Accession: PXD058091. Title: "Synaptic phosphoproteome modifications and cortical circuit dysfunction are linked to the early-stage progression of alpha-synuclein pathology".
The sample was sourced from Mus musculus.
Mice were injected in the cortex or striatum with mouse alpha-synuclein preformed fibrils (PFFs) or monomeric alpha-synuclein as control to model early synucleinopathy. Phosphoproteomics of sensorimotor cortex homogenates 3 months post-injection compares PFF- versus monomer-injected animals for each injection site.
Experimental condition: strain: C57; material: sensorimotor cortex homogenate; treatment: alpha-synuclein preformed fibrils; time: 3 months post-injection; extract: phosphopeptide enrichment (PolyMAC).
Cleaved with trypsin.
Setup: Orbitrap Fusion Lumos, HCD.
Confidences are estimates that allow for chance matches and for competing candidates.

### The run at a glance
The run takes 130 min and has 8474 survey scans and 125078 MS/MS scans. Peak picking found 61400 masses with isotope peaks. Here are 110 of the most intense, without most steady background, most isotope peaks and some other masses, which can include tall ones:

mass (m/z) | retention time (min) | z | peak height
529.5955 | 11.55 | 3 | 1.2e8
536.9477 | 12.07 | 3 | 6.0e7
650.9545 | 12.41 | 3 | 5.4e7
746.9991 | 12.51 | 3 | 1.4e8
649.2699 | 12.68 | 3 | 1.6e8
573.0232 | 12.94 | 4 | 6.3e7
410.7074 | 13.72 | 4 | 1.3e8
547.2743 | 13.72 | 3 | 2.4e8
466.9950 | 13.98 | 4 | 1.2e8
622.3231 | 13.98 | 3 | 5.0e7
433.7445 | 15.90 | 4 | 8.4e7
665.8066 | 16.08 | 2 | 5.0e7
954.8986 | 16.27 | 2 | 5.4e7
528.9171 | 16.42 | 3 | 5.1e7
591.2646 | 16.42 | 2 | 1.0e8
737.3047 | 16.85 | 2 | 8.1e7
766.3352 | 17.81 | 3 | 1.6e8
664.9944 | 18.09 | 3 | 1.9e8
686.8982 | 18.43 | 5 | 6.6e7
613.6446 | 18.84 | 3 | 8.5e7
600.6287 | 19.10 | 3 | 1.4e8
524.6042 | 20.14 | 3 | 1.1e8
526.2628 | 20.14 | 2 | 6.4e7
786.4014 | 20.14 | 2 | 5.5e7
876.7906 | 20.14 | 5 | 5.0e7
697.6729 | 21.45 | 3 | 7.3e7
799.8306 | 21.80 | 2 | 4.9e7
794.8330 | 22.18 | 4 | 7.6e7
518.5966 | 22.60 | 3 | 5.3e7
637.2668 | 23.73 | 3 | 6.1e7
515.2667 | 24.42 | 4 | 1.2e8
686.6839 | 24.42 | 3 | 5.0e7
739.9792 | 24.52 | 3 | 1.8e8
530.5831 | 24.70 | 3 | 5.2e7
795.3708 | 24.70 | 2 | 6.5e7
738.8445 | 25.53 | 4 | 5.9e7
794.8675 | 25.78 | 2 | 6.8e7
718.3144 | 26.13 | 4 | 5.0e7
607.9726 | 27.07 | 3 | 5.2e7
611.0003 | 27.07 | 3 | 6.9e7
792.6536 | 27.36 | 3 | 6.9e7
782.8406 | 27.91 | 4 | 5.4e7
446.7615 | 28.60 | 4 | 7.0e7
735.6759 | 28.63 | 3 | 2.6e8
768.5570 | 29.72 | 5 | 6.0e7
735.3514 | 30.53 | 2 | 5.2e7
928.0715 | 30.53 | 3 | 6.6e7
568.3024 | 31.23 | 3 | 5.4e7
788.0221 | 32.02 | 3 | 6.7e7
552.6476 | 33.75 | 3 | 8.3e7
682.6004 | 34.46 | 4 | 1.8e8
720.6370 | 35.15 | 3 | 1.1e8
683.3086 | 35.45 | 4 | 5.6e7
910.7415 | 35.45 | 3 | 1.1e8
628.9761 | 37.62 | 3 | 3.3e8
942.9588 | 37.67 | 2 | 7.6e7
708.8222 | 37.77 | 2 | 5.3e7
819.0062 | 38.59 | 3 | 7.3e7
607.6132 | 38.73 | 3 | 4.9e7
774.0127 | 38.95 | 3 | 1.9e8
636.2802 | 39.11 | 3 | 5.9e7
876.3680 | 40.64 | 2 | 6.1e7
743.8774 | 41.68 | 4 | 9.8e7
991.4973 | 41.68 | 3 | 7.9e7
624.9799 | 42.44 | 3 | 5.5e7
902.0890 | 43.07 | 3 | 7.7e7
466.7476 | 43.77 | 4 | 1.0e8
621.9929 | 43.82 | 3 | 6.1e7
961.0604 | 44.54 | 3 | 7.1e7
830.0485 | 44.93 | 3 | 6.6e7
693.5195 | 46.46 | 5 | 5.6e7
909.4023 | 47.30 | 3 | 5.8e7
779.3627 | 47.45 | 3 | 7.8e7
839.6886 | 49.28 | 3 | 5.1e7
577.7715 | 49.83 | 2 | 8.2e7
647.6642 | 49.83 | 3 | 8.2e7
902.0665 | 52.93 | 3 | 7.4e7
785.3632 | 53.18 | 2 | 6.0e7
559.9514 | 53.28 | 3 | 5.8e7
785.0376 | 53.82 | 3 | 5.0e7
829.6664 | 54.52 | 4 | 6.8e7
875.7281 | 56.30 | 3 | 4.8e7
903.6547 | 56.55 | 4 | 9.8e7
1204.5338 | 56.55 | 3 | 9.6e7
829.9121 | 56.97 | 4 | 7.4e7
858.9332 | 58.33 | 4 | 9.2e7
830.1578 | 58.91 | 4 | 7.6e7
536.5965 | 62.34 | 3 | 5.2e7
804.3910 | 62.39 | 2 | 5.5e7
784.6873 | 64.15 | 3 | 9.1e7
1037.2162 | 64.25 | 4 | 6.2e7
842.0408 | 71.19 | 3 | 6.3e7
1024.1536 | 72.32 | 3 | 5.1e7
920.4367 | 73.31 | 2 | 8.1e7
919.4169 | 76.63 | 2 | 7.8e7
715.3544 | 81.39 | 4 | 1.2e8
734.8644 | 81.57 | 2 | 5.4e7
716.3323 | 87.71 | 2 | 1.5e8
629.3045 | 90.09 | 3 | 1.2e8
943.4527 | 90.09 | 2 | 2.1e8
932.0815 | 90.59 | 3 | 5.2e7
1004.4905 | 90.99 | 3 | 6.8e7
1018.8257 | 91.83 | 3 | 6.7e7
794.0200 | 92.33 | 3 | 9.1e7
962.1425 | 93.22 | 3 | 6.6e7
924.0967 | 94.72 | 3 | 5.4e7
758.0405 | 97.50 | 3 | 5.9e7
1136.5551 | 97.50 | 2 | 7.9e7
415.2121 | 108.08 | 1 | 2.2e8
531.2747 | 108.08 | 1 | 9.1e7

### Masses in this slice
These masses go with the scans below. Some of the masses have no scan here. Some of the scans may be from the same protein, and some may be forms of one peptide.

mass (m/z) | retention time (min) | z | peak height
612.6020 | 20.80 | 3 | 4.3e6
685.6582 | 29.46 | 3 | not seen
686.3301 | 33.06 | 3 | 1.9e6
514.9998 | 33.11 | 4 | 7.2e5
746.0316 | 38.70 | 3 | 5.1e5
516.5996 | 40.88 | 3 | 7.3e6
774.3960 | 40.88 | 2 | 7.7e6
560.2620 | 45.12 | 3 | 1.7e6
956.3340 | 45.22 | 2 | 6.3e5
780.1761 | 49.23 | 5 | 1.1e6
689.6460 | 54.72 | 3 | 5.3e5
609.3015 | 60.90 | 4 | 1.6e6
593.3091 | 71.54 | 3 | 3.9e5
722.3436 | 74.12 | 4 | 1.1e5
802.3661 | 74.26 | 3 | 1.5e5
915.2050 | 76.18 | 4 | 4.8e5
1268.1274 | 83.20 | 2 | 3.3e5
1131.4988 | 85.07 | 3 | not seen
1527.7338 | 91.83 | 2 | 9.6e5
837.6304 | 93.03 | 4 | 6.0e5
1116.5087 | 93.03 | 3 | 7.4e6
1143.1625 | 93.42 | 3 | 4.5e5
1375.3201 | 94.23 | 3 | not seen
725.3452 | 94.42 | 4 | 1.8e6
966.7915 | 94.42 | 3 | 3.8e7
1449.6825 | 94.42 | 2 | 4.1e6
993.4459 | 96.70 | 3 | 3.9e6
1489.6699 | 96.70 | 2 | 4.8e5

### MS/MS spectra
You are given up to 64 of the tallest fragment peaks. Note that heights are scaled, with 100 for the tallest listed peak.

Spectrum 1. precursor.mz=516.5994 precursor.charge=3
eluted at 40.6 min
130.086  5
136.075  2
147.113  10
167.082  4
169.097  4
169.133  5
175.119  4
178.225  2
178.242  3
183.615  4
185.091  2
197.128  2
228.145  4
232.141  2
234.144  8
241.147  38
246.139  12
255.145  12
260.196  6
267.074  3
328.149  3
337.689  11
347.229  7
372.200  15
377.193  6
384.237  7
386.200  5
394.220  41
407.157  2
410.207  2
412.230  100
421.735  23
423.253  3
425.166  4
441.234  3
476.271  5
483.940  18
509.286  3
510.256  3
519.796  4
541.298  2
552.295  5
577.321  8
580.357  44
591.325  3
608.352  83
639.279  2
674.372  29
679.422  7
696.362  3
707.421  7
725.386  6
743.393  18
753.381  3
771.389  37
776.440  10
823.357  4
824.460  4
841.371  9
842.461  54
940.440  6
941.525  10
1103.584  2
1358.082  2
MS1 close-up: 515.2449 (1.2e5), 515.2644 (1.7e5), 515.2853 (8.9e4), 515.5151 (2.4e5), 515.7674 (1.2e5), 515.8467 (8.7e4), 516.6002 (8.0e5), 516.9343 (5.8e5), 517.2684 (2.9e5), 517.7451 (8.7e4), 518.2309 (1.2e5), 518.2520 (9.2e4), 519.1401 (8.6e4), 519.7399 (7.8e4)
Proposed peptides:
#1 RAPSPVVS[Phospho]PTELSK (confident, 99%)
Assignments:
- 130.086: y1-NH3
- 147.113: y1
- 167.082: int PS-H2O
- 169.097: int AP
- 169.133: int PV-CO
- 185.091: int PS
- 197.128: int PV
- 228.145: b2
- 234.144: y2
- 246.139: b5-H2O++
- 255.145: b5++
- 267.074: int VS[Phospho]
- 328.149: int PTE
- 337.689: y6++
- 347.229: y3
- 372.200: y7-H3PO4++
- 384.237: a4
- 394.220: b4-H2O
- 412.230: b4
- 421.735: y8-H3PO4++
- 441.234: int PTEL
- 476.271: y4
- 483.940: p-H3PO4+++
- 509.286: b5
- 519.796: y10-H3PO4++
- 552.295: b11-H3PO4++
- 577.321: y5
- 580.357: a6
- 591.325: b6-NH3
- 608.352: b6
- 674.372: y6
- 679.422: a7
- 707.421: b7
- 743.393: y7-H3PO4
- 776.440: b8-H3PO4
- 823.357: y7-H2O
- 841.371: y7
- 842.461: y8-H3PO4
- 940.440: y8
- 941.525: y9-H3PO4
- 1103.584: b11-H3PO4

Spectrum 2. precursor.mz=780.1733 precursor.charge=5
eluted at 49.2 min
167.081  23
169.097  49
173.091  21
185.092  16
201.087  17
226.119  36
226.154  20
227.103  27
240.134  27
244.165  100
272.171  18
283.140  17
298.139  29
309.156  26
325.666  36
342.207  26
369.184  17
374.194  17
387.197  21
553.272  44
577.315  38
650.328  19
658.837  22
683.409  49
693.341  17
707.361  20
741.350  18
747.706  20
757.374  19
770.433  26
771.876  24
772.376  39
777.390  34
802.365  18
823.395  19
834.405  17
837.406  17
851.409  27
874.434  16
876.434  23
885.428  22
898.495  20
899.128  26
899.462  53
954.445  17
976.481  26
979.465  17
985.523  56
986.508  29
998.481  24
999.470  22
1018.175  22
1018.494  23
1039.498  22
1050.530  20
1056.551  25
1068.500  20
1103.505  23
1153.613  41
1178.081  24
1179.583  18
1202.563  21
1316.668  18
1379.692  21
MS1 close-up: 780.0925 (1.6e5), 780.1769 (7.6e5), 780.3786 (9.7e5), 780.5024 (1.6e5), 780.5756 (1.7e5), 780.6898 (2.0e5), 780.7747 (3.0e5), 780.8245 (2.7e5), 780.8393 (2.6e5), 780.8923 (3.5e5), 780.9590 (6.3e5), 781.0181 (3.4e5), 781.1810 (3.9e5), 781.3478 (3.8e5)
Proposed peptides:
#1 GNKSPS[Phospho]PPPDGSPAATPEIRVNHEPEPASGASPGATIPK selected as M+2 (tentative, 60%)
#2 GNKSPSPPPDGS[Phospho]PAATPEIRVN[Deamidated]HEPEPASGASPGATIPK selected as M+1 (doubtful, 20%)
#3 GNKS[Phospho]PSPPPDGSPAATPEIRVNHEPEPASGASPGATIPK selected as M+2 (doubtful, 10%)
#4 another sequence or form (doubtful, 10%)
Assignments, assuming the first:
- 226.119: int PGA
- 226.154: y2-H2O
- 240.134: int PAA
- 244.165: y2
- 272.171: a3
- 283.140: b3-NH3
- 298.139: int EPA
- 325.666: b7-H3PO4++
- 342.207: y7++
- 369.184: b4-H2O
- 374.194: b8-H3PO4++
- 387.197: b4
- 553.272: b6-H3PO4
- 577.315: y13++
- 650.328: b7-H3PO4
- 683.409: y7
- 770.433: y8
- 823.395: y17++
- 898.495: y10
- 985.523: y11
- 1056.551: y12
- 1068.500: b21++
- 1103.505: b12-H3PO4
- 1153.613: y13
- 1379.692: y15

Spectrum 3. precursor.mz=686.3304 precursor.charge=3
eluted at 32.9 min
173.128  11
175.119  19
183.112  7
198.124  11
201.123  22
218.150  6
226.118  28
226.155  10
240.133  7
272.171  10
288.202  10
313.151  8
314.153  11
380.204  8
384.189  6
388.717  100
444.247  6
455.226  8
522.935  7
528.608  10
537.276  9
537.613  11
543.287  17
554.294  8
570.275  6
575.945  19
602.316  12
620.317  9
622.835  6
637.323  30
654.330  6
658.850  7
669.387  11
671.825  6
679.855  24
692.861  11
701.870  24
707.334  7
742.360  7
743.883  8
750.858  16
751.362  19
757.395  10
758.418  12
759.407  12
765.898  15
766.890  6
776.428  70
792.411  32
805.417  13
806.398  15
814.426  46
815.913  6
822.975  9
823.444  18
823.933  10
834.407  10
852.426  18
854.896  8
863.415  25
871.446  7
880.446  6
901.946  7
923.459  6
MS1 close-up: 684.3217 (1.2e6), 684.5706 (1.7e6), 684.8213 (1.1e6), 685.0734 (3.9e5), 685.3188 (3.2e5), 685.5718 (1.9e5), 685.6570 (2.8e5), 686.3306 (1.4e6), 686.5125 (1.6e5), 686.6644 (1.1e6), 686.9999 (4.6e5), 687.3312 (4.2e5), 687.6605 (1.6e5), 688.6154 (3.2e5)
Proposed peptides:
#1 LSMPQSAAVNTT[Phospho]PPHNRR (fairly confident, 85%)
#2 LSMPQSAAVNT[Phospho]TPPHNRR (doubtful, 15%)
Assignments, assuming the first:
- 173.128: a2
- 175.119: y1
- 183.112: b2-H2O
- 198.124: int PQ-CO
- 201.123: b2
- 226.118: int PQ
- 313.151: int PQS
- 314.153: b3-H2O
- 380.204: y6-NH3++
- 384.189: int PQSA
- 388.717: y6++
- 455.226: int PQSAA
- 554.294: int PQSAAV
- 575.945: y15+++
- 602.316: int PPHNR
- 622.835: y11-H3PO4++
- 671.825: y11++
- 701.870: y13-H3PO4++
- 707.334: y12++
- 750.858: y13++
- 751.362: y13++ iso1
- 759.407: y6-NH3
- 765.898: y14-H3PO4++
- 776.428: y6
- 814.426: y15-H3PO4++
- 863.415: y15++
- 923.459: y17-H3PO4++

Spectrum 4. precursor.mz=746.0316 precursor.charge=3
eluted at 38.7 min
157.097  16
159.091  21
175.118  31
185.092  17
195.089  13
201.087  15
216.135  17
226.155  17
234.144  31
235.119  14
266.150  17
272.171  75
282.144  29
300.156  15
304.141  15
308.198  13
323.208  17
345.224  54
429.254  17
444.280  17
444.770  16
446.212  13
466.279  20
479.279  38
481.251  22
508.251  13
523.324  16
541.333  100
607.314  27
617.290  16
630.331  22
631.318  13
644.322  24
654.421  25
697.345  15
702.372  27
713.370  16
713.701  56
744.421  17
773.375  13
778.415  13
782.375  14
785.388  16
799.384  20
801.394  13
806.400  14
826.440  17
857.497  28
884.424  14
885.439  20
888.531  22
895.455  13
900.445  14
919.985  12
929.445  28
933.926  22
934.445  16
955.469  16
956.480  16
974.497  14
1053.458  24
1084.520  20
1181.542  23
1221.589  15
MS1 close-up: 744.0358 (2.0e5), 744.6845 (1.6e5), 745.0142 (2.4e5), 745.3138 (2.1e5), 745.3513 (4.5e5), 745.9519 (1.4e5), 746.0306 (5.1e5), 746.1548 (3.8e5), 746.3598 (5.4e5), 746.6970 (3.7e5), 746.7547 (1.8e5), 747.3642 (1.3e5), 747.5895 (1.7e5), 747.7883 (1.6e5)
Proposed peptides:
#1 [Acetyl]-ASVSTHGNQEKS[Phospho]PHLPPLSK (confident, 99%)
Assignments:
- 201.087: b2
- 216.135: y2-H2O
- 234.144: y2
- 282.144: b3-H2O
- 300.156: b3
- 304.141: b6-H2O++
- 308.198: int LPP
- 444.280: y4
- 444.770: y8++
- 479.279: y9-H3PO4++
- 523.324: y5-H2O
- 541.333: y5
- 654.421: y6
- 713.370: p-H3PO4+++
- 799.384: b15-H3PO4++
- 806.400: y14++
- 888.531: y8
- 919.985: y17-H3PO4++
- 1053.458: b10
- 1181.542: b11

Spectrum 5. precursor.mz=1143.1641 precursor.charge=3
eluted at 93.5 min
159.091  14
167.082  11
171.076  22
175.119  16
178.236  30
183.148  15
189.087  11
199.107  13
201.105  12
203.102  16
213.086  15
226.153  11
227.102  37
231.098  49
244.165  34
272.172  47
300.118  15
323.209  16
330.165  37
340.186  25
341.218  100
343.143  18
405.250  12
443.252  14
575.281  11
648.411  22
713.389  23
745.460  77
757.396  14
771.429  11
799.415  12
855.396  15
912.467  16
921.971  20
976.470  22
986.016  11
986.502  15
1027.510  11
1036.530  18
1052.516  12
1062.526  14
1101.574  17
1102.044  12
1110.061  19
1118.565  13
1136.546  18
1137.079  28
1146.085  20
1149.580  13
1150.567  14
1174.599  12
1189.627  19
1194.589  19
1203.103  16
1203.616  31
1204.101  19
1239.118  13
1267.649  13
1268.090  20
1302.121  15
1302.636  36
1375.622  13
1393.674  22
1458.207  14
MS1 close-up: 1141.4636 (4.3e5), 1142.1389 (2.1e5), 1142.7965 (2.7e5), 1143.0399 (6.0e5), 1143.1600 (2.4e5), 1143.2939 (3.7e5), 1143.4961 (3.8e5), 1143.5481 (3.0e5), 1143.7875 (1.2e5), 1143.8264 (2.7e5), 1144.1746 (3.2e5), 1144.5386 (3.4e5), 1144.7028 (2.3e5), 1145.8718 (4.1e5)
Proposed peptides:
#1 STEES[Phospho]LS[Phospho]EDAFTESELSPIREELLSSEPR (tentative, 55%)
#2 S[Phospho]TEESLS[Phospho]EDAFTESELSPIREELLSSEPR (doubtful, 15%)
#3 ST[Phospho]EESLS[Phospho]EDAFTESELSPIREELLSSEPR (doubtful, 5%)
#4 S[Phospho]TEES[Phospho]LSEDAFTESELSPIREELLSSEPR (doubtful, 5%)
#5 another sequence or form (doubtful, 20%)
Assignments, assuming the first:
- 171.076: b2-H2O
- 175.119: y1
- 189.087: b2
- 272.172: y2
- 300.118: b3-H2O
- 330.165: int SEL
- 443.252: int ELLS
- 575.281: y5
- 713.389: y12++
- 912.467: y8-H2O
- 986.016: y17++
- 1027.510: y18-H2O++
- 1036.530: y18++
- 1110.061: y19++
- 1137.079: y20-NH3++
- 1194.589: y21-NH3++
- 1203.103: y21++
- 1302.121: y23-H3PO4++

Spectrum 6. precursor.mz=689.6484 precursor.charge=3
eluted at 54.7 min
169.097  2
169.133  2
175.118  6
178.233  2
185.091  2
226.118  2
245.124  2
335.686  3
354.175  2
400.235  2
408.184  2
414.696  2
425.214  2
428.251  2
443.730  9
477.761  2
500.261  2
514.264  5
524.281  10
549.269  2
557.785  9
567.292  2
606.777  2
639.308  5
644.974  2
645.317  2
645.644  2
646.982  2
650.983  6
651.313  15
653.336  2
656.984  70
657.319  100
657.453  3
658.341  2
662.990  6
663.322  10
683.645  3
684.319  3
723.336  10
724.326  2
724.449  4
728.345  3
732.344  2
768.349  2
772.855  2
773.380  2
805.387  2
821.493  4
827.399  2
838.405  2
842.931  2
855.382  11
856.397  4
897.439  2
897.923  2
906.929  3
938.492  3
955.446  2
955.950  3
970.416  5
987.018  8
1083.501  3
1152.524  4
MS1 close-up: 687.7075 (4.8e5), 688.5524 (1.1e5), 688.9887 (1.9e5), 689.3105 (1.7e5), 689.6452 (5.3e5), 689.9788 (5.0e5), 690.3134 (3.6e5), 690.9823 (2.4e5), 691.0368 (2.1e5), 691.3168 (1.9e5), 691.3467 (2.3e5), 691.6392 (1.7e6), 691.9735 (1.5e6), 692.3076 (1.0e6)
Proposed peptides:
#1 RELDRFS[Phospho]LDSEDVYSR (confident, 99%)
Assignments:
- 175.118: y1
- 245.124: y2-NH3
- 335.686: b5++
- 408.184: y3-NH3
- 425.214: y3
- 443.730: b7-H3PO4++
- 514.264: b4
- 524.281: y4
- 549.269: b8++
- 557.785: b9-H3PO4++
- 606.777: b9++
- 639.308: y5
- 653.336: b5-NH3
- 656.984: p-H3PO4+++
- 657.319: p-H3PO4+++ iso1
- 683.645: p-H2O+++
- 723.336: b12-H3PO4++
- 728.345: y12-H3PO4++
- 768.349: y6
- 772.855: b13-H3PO4++
- 855.382: y7
- 897.923: b15-H3PO4++
- 906.929: y15-H3PO4++
- 970.416: y8
- 1083.501: y9
- 1152.524: y10-H3PO4

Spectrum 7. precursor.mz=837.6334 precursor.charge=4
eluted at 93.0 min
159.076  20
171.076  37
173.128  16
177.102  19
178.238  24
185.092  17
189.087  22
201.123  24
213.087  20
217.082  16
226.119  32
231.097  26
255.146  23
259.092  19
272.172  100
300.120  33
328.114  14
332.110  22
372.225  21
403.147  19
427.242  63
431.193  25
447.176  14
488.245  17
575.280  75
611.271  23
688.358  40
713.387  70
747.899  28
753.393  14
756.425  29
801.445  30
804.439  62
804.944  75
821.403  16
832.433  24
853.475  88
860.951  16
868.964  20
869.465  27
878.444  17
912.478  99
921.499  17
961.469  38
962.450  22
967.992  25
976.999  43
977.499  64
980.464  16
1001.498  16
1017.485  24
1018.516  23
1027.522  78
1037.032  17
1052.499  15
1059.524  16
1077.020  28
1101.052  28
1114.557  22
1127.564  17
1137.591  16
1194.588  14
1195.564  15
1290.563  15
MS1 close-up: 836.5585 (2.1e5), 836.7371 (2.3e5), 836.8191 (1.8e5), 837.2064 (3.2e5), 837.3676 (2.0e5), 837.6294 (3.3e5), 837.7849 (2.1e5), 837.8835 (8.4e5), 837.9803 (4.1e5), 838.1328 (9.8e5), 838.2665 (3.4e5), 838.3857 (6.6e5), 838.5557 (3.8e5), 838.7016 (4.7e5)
Proposed peptides:
#1 STEESLSEDAFTESELS[Phospho]PIREELLSSEPR (confident, 99%)
Assignments:
- 171.076: b2-H2O
- 173.128: int SL-CO
- 189.087: b2
- 201.123: int SL
- 213.087: int TE-H2O
- 217.082: int ES
- 231.097: int TE
- 255.146: y2-NH3
- 259.092: int EE
- 272.172: y2
- 300.120: b3-H2O
- 332.110: int SED
- 403.147: int SEDA
- 447.176: b4
- 488.245: y4
- 575.280: y5
- 688.358: y6
- 713.387: y12++
- 747.899: y13-H3PO4++
- 801.445: y7
- 804.439: y14-H3PO4++
- 804.944: y14-H3PO4++ iso1
- 868.964: y15-H3PO4++
- 869.465: y15-H3PO4++ iso1
- 912.478: y8-H2O
- 961.469: y16++
- 976.999: y17-H3PO4++
- 977.499: y17-H3PO4++ iso1
- 1017.485: y17-NH3++
- 1027.522: y18-H3PO4++
- 1059.524: y9
- 1101.052: y19-H3PO4++

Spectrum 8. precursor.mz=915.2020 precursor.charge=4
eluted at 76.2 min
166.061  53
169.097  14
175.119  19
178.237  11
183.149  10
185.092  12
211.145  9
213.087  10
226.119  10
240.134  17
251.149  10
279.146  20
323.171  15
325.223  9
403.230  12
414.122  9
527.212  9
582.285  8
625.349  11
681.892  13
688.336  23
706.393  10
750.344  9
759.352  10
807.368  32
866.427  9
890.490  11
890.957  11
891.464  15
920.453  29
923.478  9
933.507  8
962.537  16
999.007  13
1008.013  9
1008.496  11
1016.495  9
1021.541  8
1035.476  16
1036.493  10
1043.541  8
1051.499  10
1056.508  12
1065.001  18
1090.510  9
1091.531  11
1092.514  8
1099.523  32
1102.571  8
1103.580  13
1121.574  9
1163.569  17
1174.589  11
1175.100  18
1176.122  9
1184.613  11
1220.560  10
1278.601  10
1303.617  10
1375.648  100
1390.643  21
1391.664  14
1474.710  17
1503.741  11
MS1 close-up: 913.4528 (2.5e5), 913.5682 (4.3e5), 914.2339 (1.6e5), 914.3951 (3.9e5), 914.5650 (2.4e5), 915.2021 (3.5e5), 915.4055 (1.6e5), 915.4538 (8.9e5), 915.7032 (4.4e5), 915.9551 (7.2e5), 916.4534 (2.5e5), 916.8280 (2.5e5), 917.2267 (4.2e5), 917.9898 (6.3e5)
Proposed peptides:
#1 LPGHSTILNSTKLPS[Phospho]SDNLQVPDKDLGTMDVER (leaning, 65%)
#2 LPGHSTILNSTKLPSS[Phospho]DNLQVPDKDLGTMDVER (doubtful, 30%)
Assignments, assuming the first:
- 175.119: y1
- 183.149: a2
- 185.092: int PD-CO
- 211.145: b2
- 213.087: int PD
- 403.230: y3
- 582.285: y10++
- 625.349: b12++
- 681.892: b13++
- 688.336: y12++
- 706.393: b7
- 750.344: y6
- 807.368: y7
- 920.453: y8
- 933.507: b9
- 1016.495: y18++
- 1035.476: y9
- 1043.541: b20-H3PO4++
- 1099.523: y20-H3PO4++
- 1103.580: b11-H2O
- 1121.574: b11
- 1163.569: y10
- 1278.601: y11
- 1375.648: y12
- 1474.710: y13

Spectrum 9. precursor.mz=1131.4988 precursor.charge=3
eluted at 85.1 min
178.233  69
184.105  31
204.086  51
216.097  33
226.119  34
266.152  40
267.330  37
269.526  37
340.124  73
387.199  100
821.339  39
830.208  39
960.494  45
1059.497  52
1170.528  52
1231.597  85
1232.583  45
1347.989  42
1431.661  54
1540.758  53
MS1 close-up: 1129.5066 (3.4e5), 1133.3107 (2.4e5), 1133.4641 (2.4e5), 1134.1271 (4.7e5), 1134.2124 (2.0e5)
Proposed peptides: none found

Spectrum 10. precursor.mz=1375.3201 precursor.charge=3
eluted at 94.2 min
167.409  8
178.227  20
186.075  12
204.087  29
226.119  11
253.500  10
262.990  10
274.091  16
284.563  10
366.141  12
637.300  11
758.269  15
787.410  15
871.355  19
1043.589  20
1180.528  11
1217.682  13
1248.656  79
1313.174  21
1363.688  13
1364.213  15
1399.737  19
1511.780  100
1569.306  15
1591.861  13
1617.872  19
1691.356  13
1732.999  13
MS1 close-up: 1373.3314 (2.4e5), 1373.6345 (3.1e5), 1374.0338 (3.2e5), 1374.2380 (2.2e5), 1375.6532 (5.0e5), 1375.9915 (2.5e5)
Proposed peptides:
#1 S[Phospho]SQGSSMEIDPQATEPGQLRPDDSLTVSSPFAAAIAGAVR (doubtful, 15%)
#2 SSQGS[Phospho]SMEIDPQATEPGQLRPDDSLTVSSPFAAAIAGAVR (doubtful, 15%)
#3 SSQGSS[Phospho]MEIDPQATEPGQLRPDDSLTVSSPFAAAIAGAVR (doubtful, 15%)
#4 SS[Phospho]QGSSMEIDPQATEPGQLRPDDSLTVSSPFAAAIAGAVR (doubtful, 15%)
#5 another sequence or form (tentative, 40%)
Assignments, assuming the first:
- 1043.589: y11
- 1217.682: y13
- 1248.656: y25++
- 1313.174: y26++
- 1363.688: y27++
- 1399.737: y15-H2O
- 1511.780: y30++
- 1569.306: y31++
- 1617.872: y17

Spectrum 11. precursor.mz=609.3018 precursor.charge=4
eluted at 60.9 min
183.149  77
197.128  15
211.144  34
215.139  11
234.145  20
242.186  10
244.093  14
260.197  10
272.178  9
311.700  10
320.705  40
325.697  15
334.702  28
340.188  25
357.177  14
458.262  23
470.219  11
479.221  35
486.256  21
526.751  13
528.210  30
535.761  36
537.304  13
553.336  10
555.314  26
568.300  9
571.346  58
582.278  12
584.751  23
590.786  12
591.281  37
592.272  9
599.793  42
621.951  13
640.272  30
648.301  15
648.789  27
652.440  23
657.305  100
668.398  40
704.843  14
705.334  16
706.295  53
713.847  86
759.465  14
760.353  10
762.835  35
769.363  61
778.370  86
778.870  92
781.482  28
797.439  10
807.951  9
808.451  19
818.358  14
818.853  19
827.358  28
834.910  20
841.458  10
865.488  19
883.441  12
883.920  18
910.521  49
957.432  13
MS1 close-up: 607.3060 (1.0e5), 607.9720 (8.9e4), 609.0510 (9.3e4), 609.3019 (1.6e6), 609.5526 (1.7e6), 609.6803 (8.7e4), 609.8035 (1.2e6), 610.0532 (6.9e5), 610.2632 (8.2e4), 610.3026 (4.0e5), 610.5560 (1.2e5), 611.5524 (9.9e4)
Proposed peptides:
#1 IKESLPIELDQLSGRGS[Phospho]C[Carbamidomethyl]HSK (tentative, 50%)
#2 IKESLPIELDQLS[Phospho]GRGSC[Carbamidomethyl]HSK (tentative, 40%)
#3 IKESLPIELDQLSGRGSC[Carbamidomethyl]HS[Phospho]K (doubtful, 10%)
Assignments, assuming the first:
- 183.149: int LP-CO
- 211.144: int LP
- 234.145: y2
- 242.186: b2
- 244.093: int DQ
- 325.697: b6-H2O++
- 334.702: b6++
- 340.188: int PIE
- 357.177: int LDQ
- 458.262: b4
- 479.221: y9-H3PO4++
- 528.210: y9++
- 535.761: y10-H3PO4++
- 553.336: b5-H2O
- 568.300: int PIELD
- 571.346: b5
- 584.751: y10++
- 599.793: y11-H3PO4++
- 621.951: y16+++
- 640.272: y11-NH3++
- 657.305: y12-H3PO4++
- 668.398: b6
- 706.295: y12++
- 713.847: y13-H3PO4++
- 762.835: y13++
- 778.370: y14-H3PO4++
- 778.870: y14-H3PO4++ iso1
- 781.482: b7
- 818.358: y14-H2O++
- 818.853: y14-H2O++ iso1
- 827.358: y14++
- 834.910: y15-H3PO4++
- 883.441: y16-H3PO4++
- 910.521: b8
- 957.432: y9-H3PO4

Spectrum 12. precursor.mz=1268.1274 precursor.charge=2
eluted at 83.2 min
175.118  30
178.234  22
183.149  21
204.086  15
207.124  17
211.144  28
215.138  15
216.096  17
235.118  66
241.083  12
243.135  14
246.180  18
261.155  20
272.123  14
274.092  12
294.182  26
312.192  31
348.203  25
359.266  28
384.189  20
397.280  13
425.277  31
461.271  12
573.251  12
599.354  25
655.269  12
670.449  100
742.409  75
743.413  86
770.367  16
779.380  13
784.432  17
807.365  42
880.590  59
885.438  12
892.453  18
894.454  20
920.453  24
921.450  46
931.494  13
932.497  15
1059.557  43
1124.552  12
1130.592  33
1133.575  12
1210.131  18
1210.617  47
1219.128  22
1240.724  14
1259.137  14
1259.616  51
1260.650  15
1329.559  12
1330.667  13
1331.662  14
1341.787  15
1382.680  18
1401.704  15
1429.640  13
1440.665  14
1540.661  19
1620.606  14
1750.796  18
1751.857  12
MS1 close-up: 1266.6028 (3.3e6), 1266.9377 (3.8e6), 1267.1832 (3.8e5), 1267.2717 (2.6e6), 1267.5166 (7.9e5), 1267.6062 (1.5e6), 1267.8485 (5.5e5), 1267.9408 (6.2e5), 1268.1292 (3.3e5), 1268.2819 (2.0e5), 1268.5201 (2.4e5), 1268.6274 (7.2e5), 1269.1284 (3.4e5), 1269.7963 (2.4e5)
Proposed peptides:
#1 QS[Phospho]NVEDSPEKTC[Carbamidomethyl]SIPIPTIIVK (leaning, 70%)
#2 QSNVEDS[Phospho]PEKTC[Carbamidomethyl]SIPIPTIIVK (doubtful, 15%)
#3 another sequence or form (doubtful, 15%)
Assignments, assuming the first:
- 246.180: y2
- 294.182: int IPT-H2O
- 312.192: int IPT
- 359.266: y3
- 425.277: int IPTI
- 655.269: b6-H3PO4
- 670.449: y6
- 880.590: y8
- 1219.128: p-H3PO4++
- 1240.724: y11
- 1259.137: p-H2O++
- 1259.616: p-NH3++
- 1341.787: y12

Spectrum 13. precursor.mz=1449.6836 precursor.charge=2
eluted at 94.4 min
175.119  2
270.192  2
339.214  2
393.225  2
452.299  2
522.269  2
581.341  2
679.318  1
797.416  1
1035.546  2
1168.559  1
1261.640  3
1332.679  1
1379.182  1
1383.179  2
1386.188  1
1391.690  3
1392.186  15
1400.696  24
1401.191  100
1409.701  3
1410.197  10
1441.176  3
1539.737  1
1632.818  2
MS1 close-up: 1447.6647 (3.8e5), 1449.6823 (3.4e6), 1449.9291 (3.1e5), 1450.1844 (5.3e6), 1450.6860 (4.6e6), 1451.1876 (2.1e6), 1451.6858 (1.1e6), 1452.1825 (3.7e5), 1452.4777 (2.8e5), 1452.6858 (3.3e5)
Proposed peptides:
#1 RLS[Phospho]LESEGANEGATAAPELSALEEAFR (fairly confident, 90%)
Assignments:
- 175.119: y1
- 270.192: b2
- 339.214: b3-H3PO4
- 393.225: y3
- 452.299: b4-H3PO4
- 522.269: y4
- 581.341: b5-H3PO4
- 679.318: b5
- 797.416: b7-H3PO4
- 1035.546: y9
- 1168.559: b11-H3PO4
- 1261.640: y11
- 1332.679: y12
- 1400.696: p-H3PO4++
- 1441.176: p-NH3++
- 1539.737: b16-H3PO4
- 1632.818: y16

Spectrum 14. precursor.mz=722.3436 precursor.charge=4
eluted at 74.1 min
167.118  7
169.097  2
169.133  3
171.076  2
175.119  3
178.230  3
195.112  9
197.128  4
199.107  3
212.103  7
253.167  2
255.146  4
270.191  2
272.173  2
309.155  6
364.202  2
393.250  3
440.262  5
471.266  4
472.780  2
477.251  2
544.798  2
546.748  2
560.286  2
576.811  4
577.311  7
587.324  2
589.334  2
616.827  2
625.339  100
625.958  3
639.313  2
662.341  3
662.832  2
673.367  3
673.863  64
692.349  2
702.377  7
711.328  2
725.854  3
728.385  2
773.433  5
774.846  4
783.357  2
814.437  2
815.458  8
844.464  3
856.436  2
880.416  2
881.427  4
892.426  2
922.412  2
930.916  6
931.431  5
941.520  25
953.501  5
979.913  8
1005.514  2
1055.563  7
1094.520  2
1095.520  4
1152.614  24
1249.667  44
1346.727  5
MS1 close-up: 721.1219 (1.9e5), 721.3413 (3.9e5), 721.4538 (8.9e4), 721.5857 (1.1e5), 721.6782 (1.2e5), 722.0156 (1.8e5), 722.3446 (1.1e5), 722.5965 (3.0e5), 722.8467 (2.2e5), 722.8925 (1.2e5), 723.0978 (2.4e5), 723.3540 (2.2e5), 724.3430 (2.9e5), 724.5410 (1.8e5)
Proposed peptides:
#1 LRPS[Phospho]RSAEDLTDGSYDDILNAEQLK (tentative, 45%)
#2 LRPSRS[Phospho]AEDLTDGSYDDILNAEQLK (tentative, 40%)
#3 another sequence or form (doubtful, 15%)
Assignments, assuming the first:
- 175.119: b3-H2O++
- 253.167: b2-NH3
- 270.191: b2
- 546.748: b9++
- 662.341: b12-H3PO4++
- 702.377: y6
- 711.328: b12++
- 774.846: b14-NH3++
- 783.357: b14++
- 815.458: y7
- 922.412: b16++
- 930.916: b17-H3PO4++
- 979.913: b17++

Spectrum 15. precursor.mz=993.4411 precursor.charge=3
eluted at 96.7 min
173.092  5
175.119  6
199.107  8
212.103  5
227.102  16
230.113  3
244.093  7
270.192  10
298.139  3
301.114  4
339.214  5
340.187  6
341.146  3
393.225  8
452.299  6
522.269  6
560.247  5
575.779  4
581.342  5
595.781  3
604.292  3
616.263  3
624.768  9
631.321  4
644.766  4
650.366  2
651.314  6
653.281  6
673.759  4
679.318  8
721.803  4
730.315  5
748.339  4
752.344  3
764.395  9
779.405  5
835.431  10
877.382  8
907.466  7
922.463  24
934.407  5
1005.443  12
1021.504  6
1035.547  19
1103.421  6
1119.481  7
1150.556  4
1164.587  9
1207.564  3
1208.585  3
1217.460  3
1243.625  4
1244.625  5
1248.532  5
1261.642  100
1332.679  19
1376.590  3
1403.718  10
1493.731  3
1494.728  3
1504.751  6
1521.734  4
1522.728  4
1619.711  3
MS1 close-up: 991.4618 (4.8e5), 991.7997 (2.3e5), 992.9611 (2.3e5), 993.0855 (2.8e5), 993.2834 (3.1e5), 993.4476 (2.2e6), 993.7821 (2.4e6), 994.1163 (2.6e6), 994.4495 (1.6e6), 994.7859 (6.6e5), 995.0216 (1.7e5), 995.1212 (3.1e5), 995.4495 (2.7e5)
Relative to scan 13, this peptide measures about 79.95 Da heavier. Shared peaks include that scan's b2, b5, y1, y3, y4, y9, y11 and y12.
Proposed peptides:
#1 RLS[Phospho]LES[Phospho]EGANEGATAAPELSALEEAFR (confident, 99%)
Assignments:
- 173.092: int AT
- 175.119: y1
- 199.107: int PE-CO
- 212.103: int GAT-H2O
- 227.102: int PE
- 230.113: int GAT
- 244.093: int NE
- 270.192: b2
- 298.139: int APE
- 301.114: int NEG
- 339.214: b3-H3PO4
- 340.187: int PEL
- 393.225: y3
- 452.299: b4-H3PO4
- 522.269: y4
- 560.247: b10-H3PO4++
- 581.342: b5-H3PO4
- 624.768: b11-H3PO4++
- 631.321: y11++
- 651.314: y5
- 653.281: b12-H3PO4++
- 673.759: b11++
- 679.318: b5
- 748.339: b6-H3PO4
- 764.395: y6
- 779.405: y15-H2O++
- 835.431: y7
- 877.382: b7-H3PO4
- 922.463: y8
- 934.407: b8-H3PO4
- 1005.443: b9-H3PO4
- 1035.547: y9
- 1103.421: b9
- 1119.481: b10-H3PO4
- 1164.587: y10
- 1217.460: b10
- 1243.625: y11-H2O
- 1244.625: y11-NH3
- 1248.532: b11-H3PO4
- 1261.642: y11
- 1332.679: y12
- 1376.590: b13-H3PO4
- 1403.718: y13
- 1619.711: b16-H3PO4

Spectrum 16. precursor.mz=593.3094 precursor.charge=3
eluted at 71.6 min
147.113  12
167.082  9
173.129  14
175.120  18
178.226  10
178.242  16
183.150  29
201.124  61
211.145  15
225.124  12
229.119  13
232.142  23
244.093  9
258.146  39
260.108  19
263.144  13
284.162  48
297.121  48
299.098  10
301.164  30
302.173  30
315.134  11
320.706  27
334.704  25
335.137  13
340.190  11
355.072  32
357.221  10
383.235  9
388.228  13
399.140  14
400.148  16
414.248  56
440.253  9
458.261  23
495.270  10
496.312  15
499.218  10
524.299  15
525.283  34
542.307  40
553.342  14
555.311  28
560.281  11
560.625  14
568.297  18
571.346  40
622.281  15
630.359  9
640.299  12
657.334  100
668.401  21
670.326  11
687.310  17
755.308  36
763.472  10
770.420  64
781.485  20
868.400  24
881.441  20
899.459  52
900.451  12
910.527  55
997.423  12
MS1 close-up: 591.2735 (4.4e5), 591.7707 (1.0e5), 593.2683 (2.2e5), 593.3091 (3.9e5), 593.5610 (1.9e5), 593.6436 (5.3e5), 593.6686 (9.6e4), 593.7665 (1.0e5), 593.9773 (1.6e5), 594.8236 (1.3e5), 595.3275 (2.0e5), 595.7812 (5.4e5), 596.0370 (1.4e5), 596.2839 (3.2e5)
Proposed peptides:
#1 IKESLPIELDQLS[Phospho]GR (confident, 99%)
Assignments:
- 173.129: int SL-CO
- 175.120: y1
- 183.150: int LP-CO
- 201.124: int SL
- 211.145: int LP
- 229.119: int LD
- 232.142: y2
- 244.093: int DQ
- 258.146: int KE
- 301.164: y3-H3PO4
- 334.704: b6++
- 340.190: int PIE
- 399.140: y3
- 414.248: y4-H3PO4
- 440.253: b4-H2O
- 458.261: b4
- 499.218: y8++
- 542.307: y5-H3PO4
- 553.342: b5-H2O
- 555.311: y10-H3PO4++
- 568.297: int PIELD
- 571.346: b5
- 622.281: y5-H2O
- 657.334: y6-H3PO4
- 668.401: b6
- 755.308: y6
- 763.472: b7-H2O
- 770.420: y7-H3PO4
- 781.485: b7
- 868.400: y7
- 899.459: y8-H3PO4
- 910.527: b8
- 997.423: y8

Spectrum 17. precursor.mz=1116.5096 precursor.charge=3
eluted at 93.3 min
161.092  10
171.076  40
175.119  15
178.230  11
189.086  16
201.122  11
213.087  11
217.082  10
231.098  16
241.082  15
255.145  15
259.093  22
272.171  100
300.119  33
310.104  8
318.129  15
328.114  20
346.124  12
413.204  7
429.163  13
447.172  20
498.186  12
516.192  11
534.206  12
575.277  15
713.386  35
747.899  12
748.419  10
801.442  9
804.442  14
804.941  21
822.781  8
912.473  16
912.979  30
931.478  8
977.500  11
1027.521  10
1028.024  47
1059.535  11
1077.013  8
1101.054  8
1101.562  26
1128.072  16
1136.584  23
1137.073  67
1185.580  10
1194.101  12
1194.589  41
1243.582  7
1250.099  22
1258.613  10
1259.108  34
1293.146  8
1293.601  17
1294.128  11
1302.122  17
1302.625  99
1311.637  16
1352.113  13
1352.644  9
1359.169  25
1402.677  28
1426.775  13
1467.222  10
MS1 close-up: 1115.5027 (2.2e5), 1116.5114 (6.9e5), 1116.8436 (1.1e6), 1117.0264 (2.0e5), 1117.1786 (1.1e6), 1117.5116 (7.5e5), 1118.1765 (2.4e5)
The same neutral mass as scan 7, at another charge and at about the same time. Recurring here: scan 7's b2, b4, y2, y5, y7, y9 and y12++.
Proposed peptides:
#1 STEESLSEDAFTESELS[Phospho]PIREELLSSEPR (confident, 99%)
Assignments:
- 161.092: a2
- 171.076: b2-H2O
- 175.119: y1
- 189.086: b2
- 255.145: y2-NH3
- 272.171: y2
- 300.119: b3-H2O
- 318.129: b3
- 328.114: int EES-H2O
- 346.124: int EES
- 429.163: b4-H2O
- 447.172: b4
- 516.192: b5-H2O
- 534.206: b5
- 575.277: y5
- 713.386: y12++
- 747.899: y13-H3PO4++
- 801.442: y7
- 804.442: y14-H3PO4++
- 804.941: y14-H3PO4++ iso1
- 912.473: y8-H2O
- 1027.521: y18-H3PO4++
- 1059.535: y9
- 1101.054: y19-H3PO4++
- 1136.584: y20-H3PO4++
- 1194.101: y21-H3PO4++
- 1258.613: y22-H3PO4++
- 1302.122: y23-H3PO4++

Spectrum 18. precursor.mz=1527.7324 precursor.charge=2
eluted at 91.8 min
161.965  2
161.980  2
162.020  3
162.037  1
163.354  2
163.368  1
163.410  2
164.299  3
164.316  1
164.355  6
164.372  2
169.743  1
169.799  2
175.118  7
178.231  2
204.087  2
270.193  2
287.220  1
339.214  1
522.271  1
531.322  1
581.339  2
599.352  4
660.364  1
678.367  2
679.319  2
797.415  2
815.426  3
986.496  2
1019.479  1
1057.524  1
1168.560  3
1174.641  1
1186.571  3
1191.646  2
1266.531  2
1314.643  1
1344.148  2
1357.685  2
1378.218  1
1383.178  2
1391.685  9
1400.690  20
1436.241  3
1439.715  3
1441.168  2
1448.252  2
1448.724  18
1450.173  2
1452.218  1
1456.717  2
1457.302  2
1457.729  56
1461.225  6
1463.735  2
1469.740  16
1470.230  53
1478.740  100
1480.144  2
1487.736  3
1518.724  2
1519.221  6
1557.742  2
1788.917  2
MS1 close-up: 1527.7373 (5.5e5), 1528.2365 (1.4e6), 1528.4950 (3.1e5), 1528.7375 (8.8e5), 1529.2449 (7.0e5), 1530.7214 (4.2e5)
Against scan 13, this peptide measures about 156.10 Da heavier. The peaks in common include that scan's b2 and y1. Moved by the same mass: scan 13's y4 to 678.367 (y5 here).
Proposed peptides:
#1 RLSLESEGANEGATAAPELS[Phospho]ALEEAFRR (tentative, 50%)
#2 RLSLESEGANEGAT[Phospho]AAPELSALEEAFRR (doubtful, 35%)
#3 another sequence or form (doubtful, 15%)
Assignments, assuming the first:
- 175.118: y1
- 270.193: b2
- 339.214: b3-H2O
- 581.339: b5-H2O
- 599.352: b5
- 660.364: y5-H2O
- 678.367: y5
- 797.415: b7-H2O
- 815.426: b7
- 1057.524: b10
- 1168.560: b11-H2O
- 1186.571: b11
- 1314.643: b13
- 1344.148: y26-H3PO4++
- 1391.685: b27-H3PO4++
- 1400.690: y27-H3PO4++
- 1441.168: y27-NH3++
- 1478.740: p-H3PO4++
- 1518.724: p-H2O++
- 1519.221: p-NH3++
- 1557.742: b16

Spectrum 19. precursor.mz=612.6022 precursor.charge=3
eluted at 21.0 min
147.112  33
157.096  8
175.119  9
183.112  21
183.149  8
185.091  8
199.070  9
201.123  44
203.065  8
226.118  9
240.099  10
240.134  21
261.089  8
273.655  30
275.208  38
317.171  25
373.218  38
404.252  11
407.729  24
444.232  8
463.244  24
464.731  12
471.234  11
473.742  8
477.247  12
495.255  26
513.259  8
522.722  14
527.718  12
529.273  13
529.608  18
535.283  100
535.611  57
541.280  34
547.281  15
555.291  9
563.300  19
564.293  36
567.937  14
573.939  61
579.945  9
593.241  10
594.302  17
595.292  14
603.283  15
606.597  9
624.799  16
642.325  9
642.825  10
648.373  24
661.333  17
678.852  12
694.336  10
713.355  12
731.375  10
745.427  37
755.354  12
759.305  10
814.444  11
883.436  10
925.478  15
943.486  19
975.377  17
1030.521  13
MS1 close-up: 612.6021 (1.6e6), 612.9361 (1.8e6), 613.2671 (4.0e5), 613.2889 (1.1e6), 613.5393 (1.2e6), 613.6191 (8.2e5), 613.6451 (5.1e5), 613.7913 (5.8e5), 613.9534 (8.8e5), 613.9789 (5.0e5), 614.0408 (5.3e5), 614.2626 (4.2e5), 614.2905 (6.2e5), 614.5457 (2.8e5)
Proposed peptides:
#1 EVKSS[Phospho]PSES[Phospho]PLMEKK (tentative, 60%)
#2 EVKS[Phospho]SPSES[Phospho]PLMEKK (doubtful, 35%)
Assignments, assuming the first:
- 147.112: y1
- 201.123: a2
- 275.208: y2
- 373.218: y6++
- 404.252: y3
- 407.729: y7-H3PO4++
- 513.259: b5-H3PO4
- 535.283: y4
- 564.293: y10-H3PO4++
- 579.945: p-H3PO4+++
- 593.241: b5-H2O
- 606.597: p-H2O+++
- 648.373: y5
- 745.427: y6
- 755.354: y13-H3PO4++
- 814.444: y7-H3PO4
- 943.486: y8-H3PO4
- 1030.521: y9-H3PO4

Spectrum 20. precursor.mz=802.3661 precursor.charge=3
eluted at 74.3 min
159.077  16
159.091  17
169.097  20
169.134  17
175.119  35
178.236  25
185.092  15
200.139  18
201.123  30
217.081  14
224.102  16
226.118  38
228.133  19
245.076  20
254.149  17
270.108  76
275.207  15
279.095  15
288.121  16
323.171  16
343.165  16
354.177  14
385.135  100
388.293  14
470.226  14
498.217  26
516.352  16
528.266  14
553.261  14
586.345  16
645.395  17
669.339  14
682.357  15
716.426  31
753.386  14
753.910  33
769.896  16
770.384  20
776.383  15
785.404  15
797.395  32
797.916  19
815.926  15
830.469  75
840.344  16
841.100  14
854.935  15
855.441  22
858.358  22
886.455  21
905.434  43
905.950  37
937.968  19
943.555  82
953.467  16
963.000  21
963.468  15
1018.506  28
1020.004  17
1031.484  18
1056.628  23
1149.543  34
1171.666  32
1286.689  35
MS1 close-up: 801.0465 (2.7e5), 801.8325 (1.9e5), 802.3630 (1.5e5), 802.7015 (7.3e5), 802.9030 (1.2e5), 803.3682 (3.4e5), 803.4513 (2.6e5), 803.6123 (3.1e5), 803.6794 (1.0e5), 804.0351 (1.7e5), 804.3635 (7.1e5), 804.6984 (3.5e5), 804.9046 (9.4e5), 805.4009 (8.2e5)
Proposed peptides:
#1 S[Phospho]AEDLTDGSYDDILNAEQLKK (fairly confident, 95%)
Assignments:
- 200.139: int LN-CO
- 217.081: int TD
- 228.133: int LN
- 245.076: int ED
- 270.108: b3-H3PO4
- 275.207: y2
- 279.095: int YD
- 385.135: b4-H3PO4
- 388.293: y3
- 498.217: b5-H3PO4
- 516.352: y4
- 586.345: y10++
- 645.395: y5
- 716.426: y6
- 797.395: y14++
- 830.469: y7
- 854.935: y15++
- 855.441: y15++ iso1
- 858.358: b9-H3PO4
- 905.434: y16++
- 943.555: y8
- 953.467: y17-NH3++
- 1056.628: y9
- 1171.666: y10
- 1286.689: y11

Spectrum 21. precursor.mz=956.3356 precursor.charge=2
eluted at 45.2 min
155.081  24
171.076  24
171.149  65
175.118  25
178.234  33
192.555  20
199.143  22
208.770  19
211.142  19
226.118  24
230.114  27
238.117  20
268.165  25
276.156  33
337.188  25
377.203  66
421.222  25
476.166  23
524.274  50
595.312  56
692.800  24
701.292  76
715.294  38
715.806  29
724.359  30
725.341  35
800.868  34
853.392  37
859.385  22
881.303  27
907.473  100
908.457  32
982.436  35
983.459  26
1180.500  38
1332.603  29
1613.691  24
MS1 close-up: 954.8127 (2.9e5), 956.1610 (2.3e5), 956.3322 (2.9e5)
Proposed peptides:
#1 VVS[Phospho]S[Phospho]TS[Phospho]EEEEAFTEK (leaning, 75%)
#2 VVS[Phospho]ST[Phospho]S[Phospho]EEEEAFTEK (doubtful, 15%)
#3 VVS[Phospho]S[Phospho]T[Phospho]SEEEEAFTEK (doubtful, 5%)
Assignments, assuming the first:
- 171.149: a2
- 199.143: b2
- 268.165: b3-H3PO4
- 276.156: y2
- 377.203: y3
- 524.274: y4
- 595.312: y5
- 724.359: y6
- 853.392: y7
- 982.436: y8
- 1180.500: y10-H3PO4

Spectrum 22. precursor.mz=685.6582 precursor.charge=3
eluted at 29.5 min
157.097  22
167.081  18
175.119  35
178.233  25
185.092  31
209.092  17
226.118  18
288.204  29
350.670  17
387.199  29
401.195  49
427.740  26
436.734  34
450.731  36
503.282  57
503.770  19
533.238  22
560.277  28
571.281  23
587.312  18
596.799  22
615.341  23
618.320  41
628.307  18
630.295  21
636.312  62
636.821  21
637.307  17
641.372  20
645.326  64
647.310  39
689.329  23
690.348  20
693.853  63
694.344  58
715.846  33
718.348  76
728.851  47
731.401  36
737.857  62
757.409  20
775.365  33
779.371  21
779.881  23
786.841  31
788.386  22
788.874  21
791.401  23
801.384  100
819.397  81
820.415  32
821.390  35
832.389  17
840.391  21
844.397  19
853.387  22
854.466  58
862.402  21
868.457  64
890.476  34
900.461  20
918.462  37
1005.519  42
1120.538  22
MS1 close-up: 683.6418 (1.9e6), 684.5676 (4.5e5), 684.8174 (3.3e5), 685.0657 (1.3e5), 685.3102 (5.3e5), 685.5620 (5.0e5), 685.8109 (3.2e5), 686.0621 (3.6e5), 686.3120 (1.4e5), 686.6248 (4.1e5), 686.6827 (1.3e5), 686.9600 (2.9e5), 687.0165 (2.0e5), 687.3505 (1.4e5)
Proposed peptides:
#1 GNKSPSPPPDGS[Phospho]PAATPEIR (confident, 99%)
Assignments:
- 175.119: y1
- 288.204: y2
- 387.199: b4
- 427.740: y8++
- 571.281: b6
- 596.799: y12-H3PO4++
- 615.341: y5
- 636.312: b14-H3PO4++
- 645.326: y13-H3PO4++
- 693.853: y14-H3PO4++
- 757.409: y7
- 854.466: y8

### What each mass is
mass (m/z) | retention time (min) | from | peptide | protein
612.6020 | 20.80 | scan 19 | EVKSS[Phospho]PSES[Phospho]PLMEKK (site uncertain) | Slc20a1
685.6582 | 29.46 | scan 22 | GNKSPSPPPDGS[Phospho]PAATPEIR | Bin1
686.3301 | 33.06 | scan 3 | LSMPQSAAVNTT[Phospho]PPHNRR (site uncertain) | Ralgapb
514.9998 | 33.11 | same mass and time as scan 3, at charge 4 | LSMPQSAAVNTT[Phospho]PPHNRR (site uncertain) | Ralgapb
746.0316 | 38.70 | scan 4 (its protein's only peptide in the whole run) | [Acetyl]-ASVSTHGNQEKS[Phospho]PHLPPLSK | Ociad2 (rests on one peptide)
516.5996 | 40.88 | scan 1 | RAPSPVVS[Phospho]PTELSK | Shank2
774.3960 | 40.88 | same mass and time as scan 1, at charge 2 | RAPSPVVS[Phospho]PTELSK | Shank2
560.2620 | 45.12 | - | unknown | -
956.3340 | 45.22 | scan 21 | VVS[Phospho]S[Phospho]TS[Phospho]EEEEAFTEK (site uncertain) | Oxr1
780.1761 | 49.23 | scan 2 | GNKSPS[Phospho]PPPDGSPAATPEIRVNHEPEPASGASPGATIPK selected as M+2 (modification uncertain) | Bin1
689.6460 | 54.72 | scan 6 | RELDRFS[Phospho]LDSEDVYSR | Shank2
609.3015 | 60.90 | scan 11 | IKESLPIELDQLSGRGS[Phospho]C[Carbamidomethyl]HSK (site uncertain) | Oxr1
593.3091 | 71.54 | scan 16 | IKESLPIELDQLS[Phospho]GR | Oxr1
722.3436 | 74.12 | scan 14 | LRPS[Phospho]RSAEDLTDGSYDDILNAEQLK (site uncertain) | Armc10
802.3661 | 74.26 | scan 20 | S[Phospho]AEDLTDGSYDDILNAEQLKK | Armc10
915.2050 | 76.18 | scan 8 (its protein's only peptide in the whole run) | LPGHSTILNSTKLPS[Phospho]SDNLQVPDKDLGTMDVER (site uncertain) | Chrm3 (rests on one peptide)
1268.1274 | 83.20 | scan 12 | QS[Phospho]NVEDSPEKTC[Carbamidomethyl]SIPIPTIIVK (site uncertain) | Shank2
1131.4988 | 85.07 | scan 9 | unknown | -
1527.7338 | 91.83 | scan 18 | RLSLESEGANEGATAAPELS[Phospho]ALEEAFRR (site uncertain) | Tppp
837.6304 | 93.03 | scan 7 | STEESLSEDAFTESELS[Phospho]PIREELLSSEPR | Oxr1
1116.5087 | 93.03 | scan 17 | STEESLSEDAFTESELS[Phospho]PIREELLSSEPR | Oxr1
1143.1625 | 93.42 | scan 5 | STEES[Phospho]LS[Phospho]EDAFTESELSPIREELLSSEPR (site uncertain) | Oxr1
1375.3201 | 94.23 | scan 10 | S[Phospho]SQGSSMEIDPQATEPGQLRPDDSLTVSSPFAAAIAGAVR (only a guess) | Shank2, if the peptide is right
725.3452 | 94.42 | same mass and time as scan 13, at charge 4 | RLS[Phospho]LESEGANEGATAAPELSALEEAFR | Tppp
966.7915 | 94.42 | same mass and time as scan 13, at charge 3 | RLS[Phospho]LESEGANEGATAAPELSALEEAFR | Tppp
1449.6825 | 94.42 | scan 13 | RLS[Phospho]LESEGANEGATAAPELSALEEAFR | Tppp
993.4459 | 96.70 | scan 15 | RLS[Phospho]LES[Phospho]EGANEGATAAPELSALEEAFR | Tppp
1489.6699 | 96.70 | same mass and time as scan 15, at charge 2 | RLS[Phospho]LES[Phospho]EGANEGATAAPELSALEEAFR | Tppp

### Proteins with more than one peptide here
- Scans 1, 6 and 12: 3 peptides of SH3 and multiple ankyrin repeat domains protein 2 (Shank2, Q80Z38). These scans cover residues 580-595, 642-663 and 1331-1344 of its 1476 residues. Scan 10 may belong here too.
- Scans 2 and 22: 2 peptides of Myc box-dependent-interacting protein 1 (Bin1, O08539). These scans cover residues 293-331 of its 588 residues.
- Scans 5, 7, 11, 16, 17 and 21: 4 peptides of Oxidation resistance protein 1 (Oxr1, Q4KMM3). These scans cover residues 199-213, 282-302 and 330-358 of its 866 residues.
- Scans 13, 15 and 18: 2 peptides of Tubulin polymerization-promoting protein (Tppp, Q7TQD2). These scans cover residues 29-56 of its 218 residues.
- Scans 14 and 20: 2 peptides of Armadillo repeat-containing protein 10 (Armc10, Q9D0L7). These scans cover residues 38-63 of its 306 residues.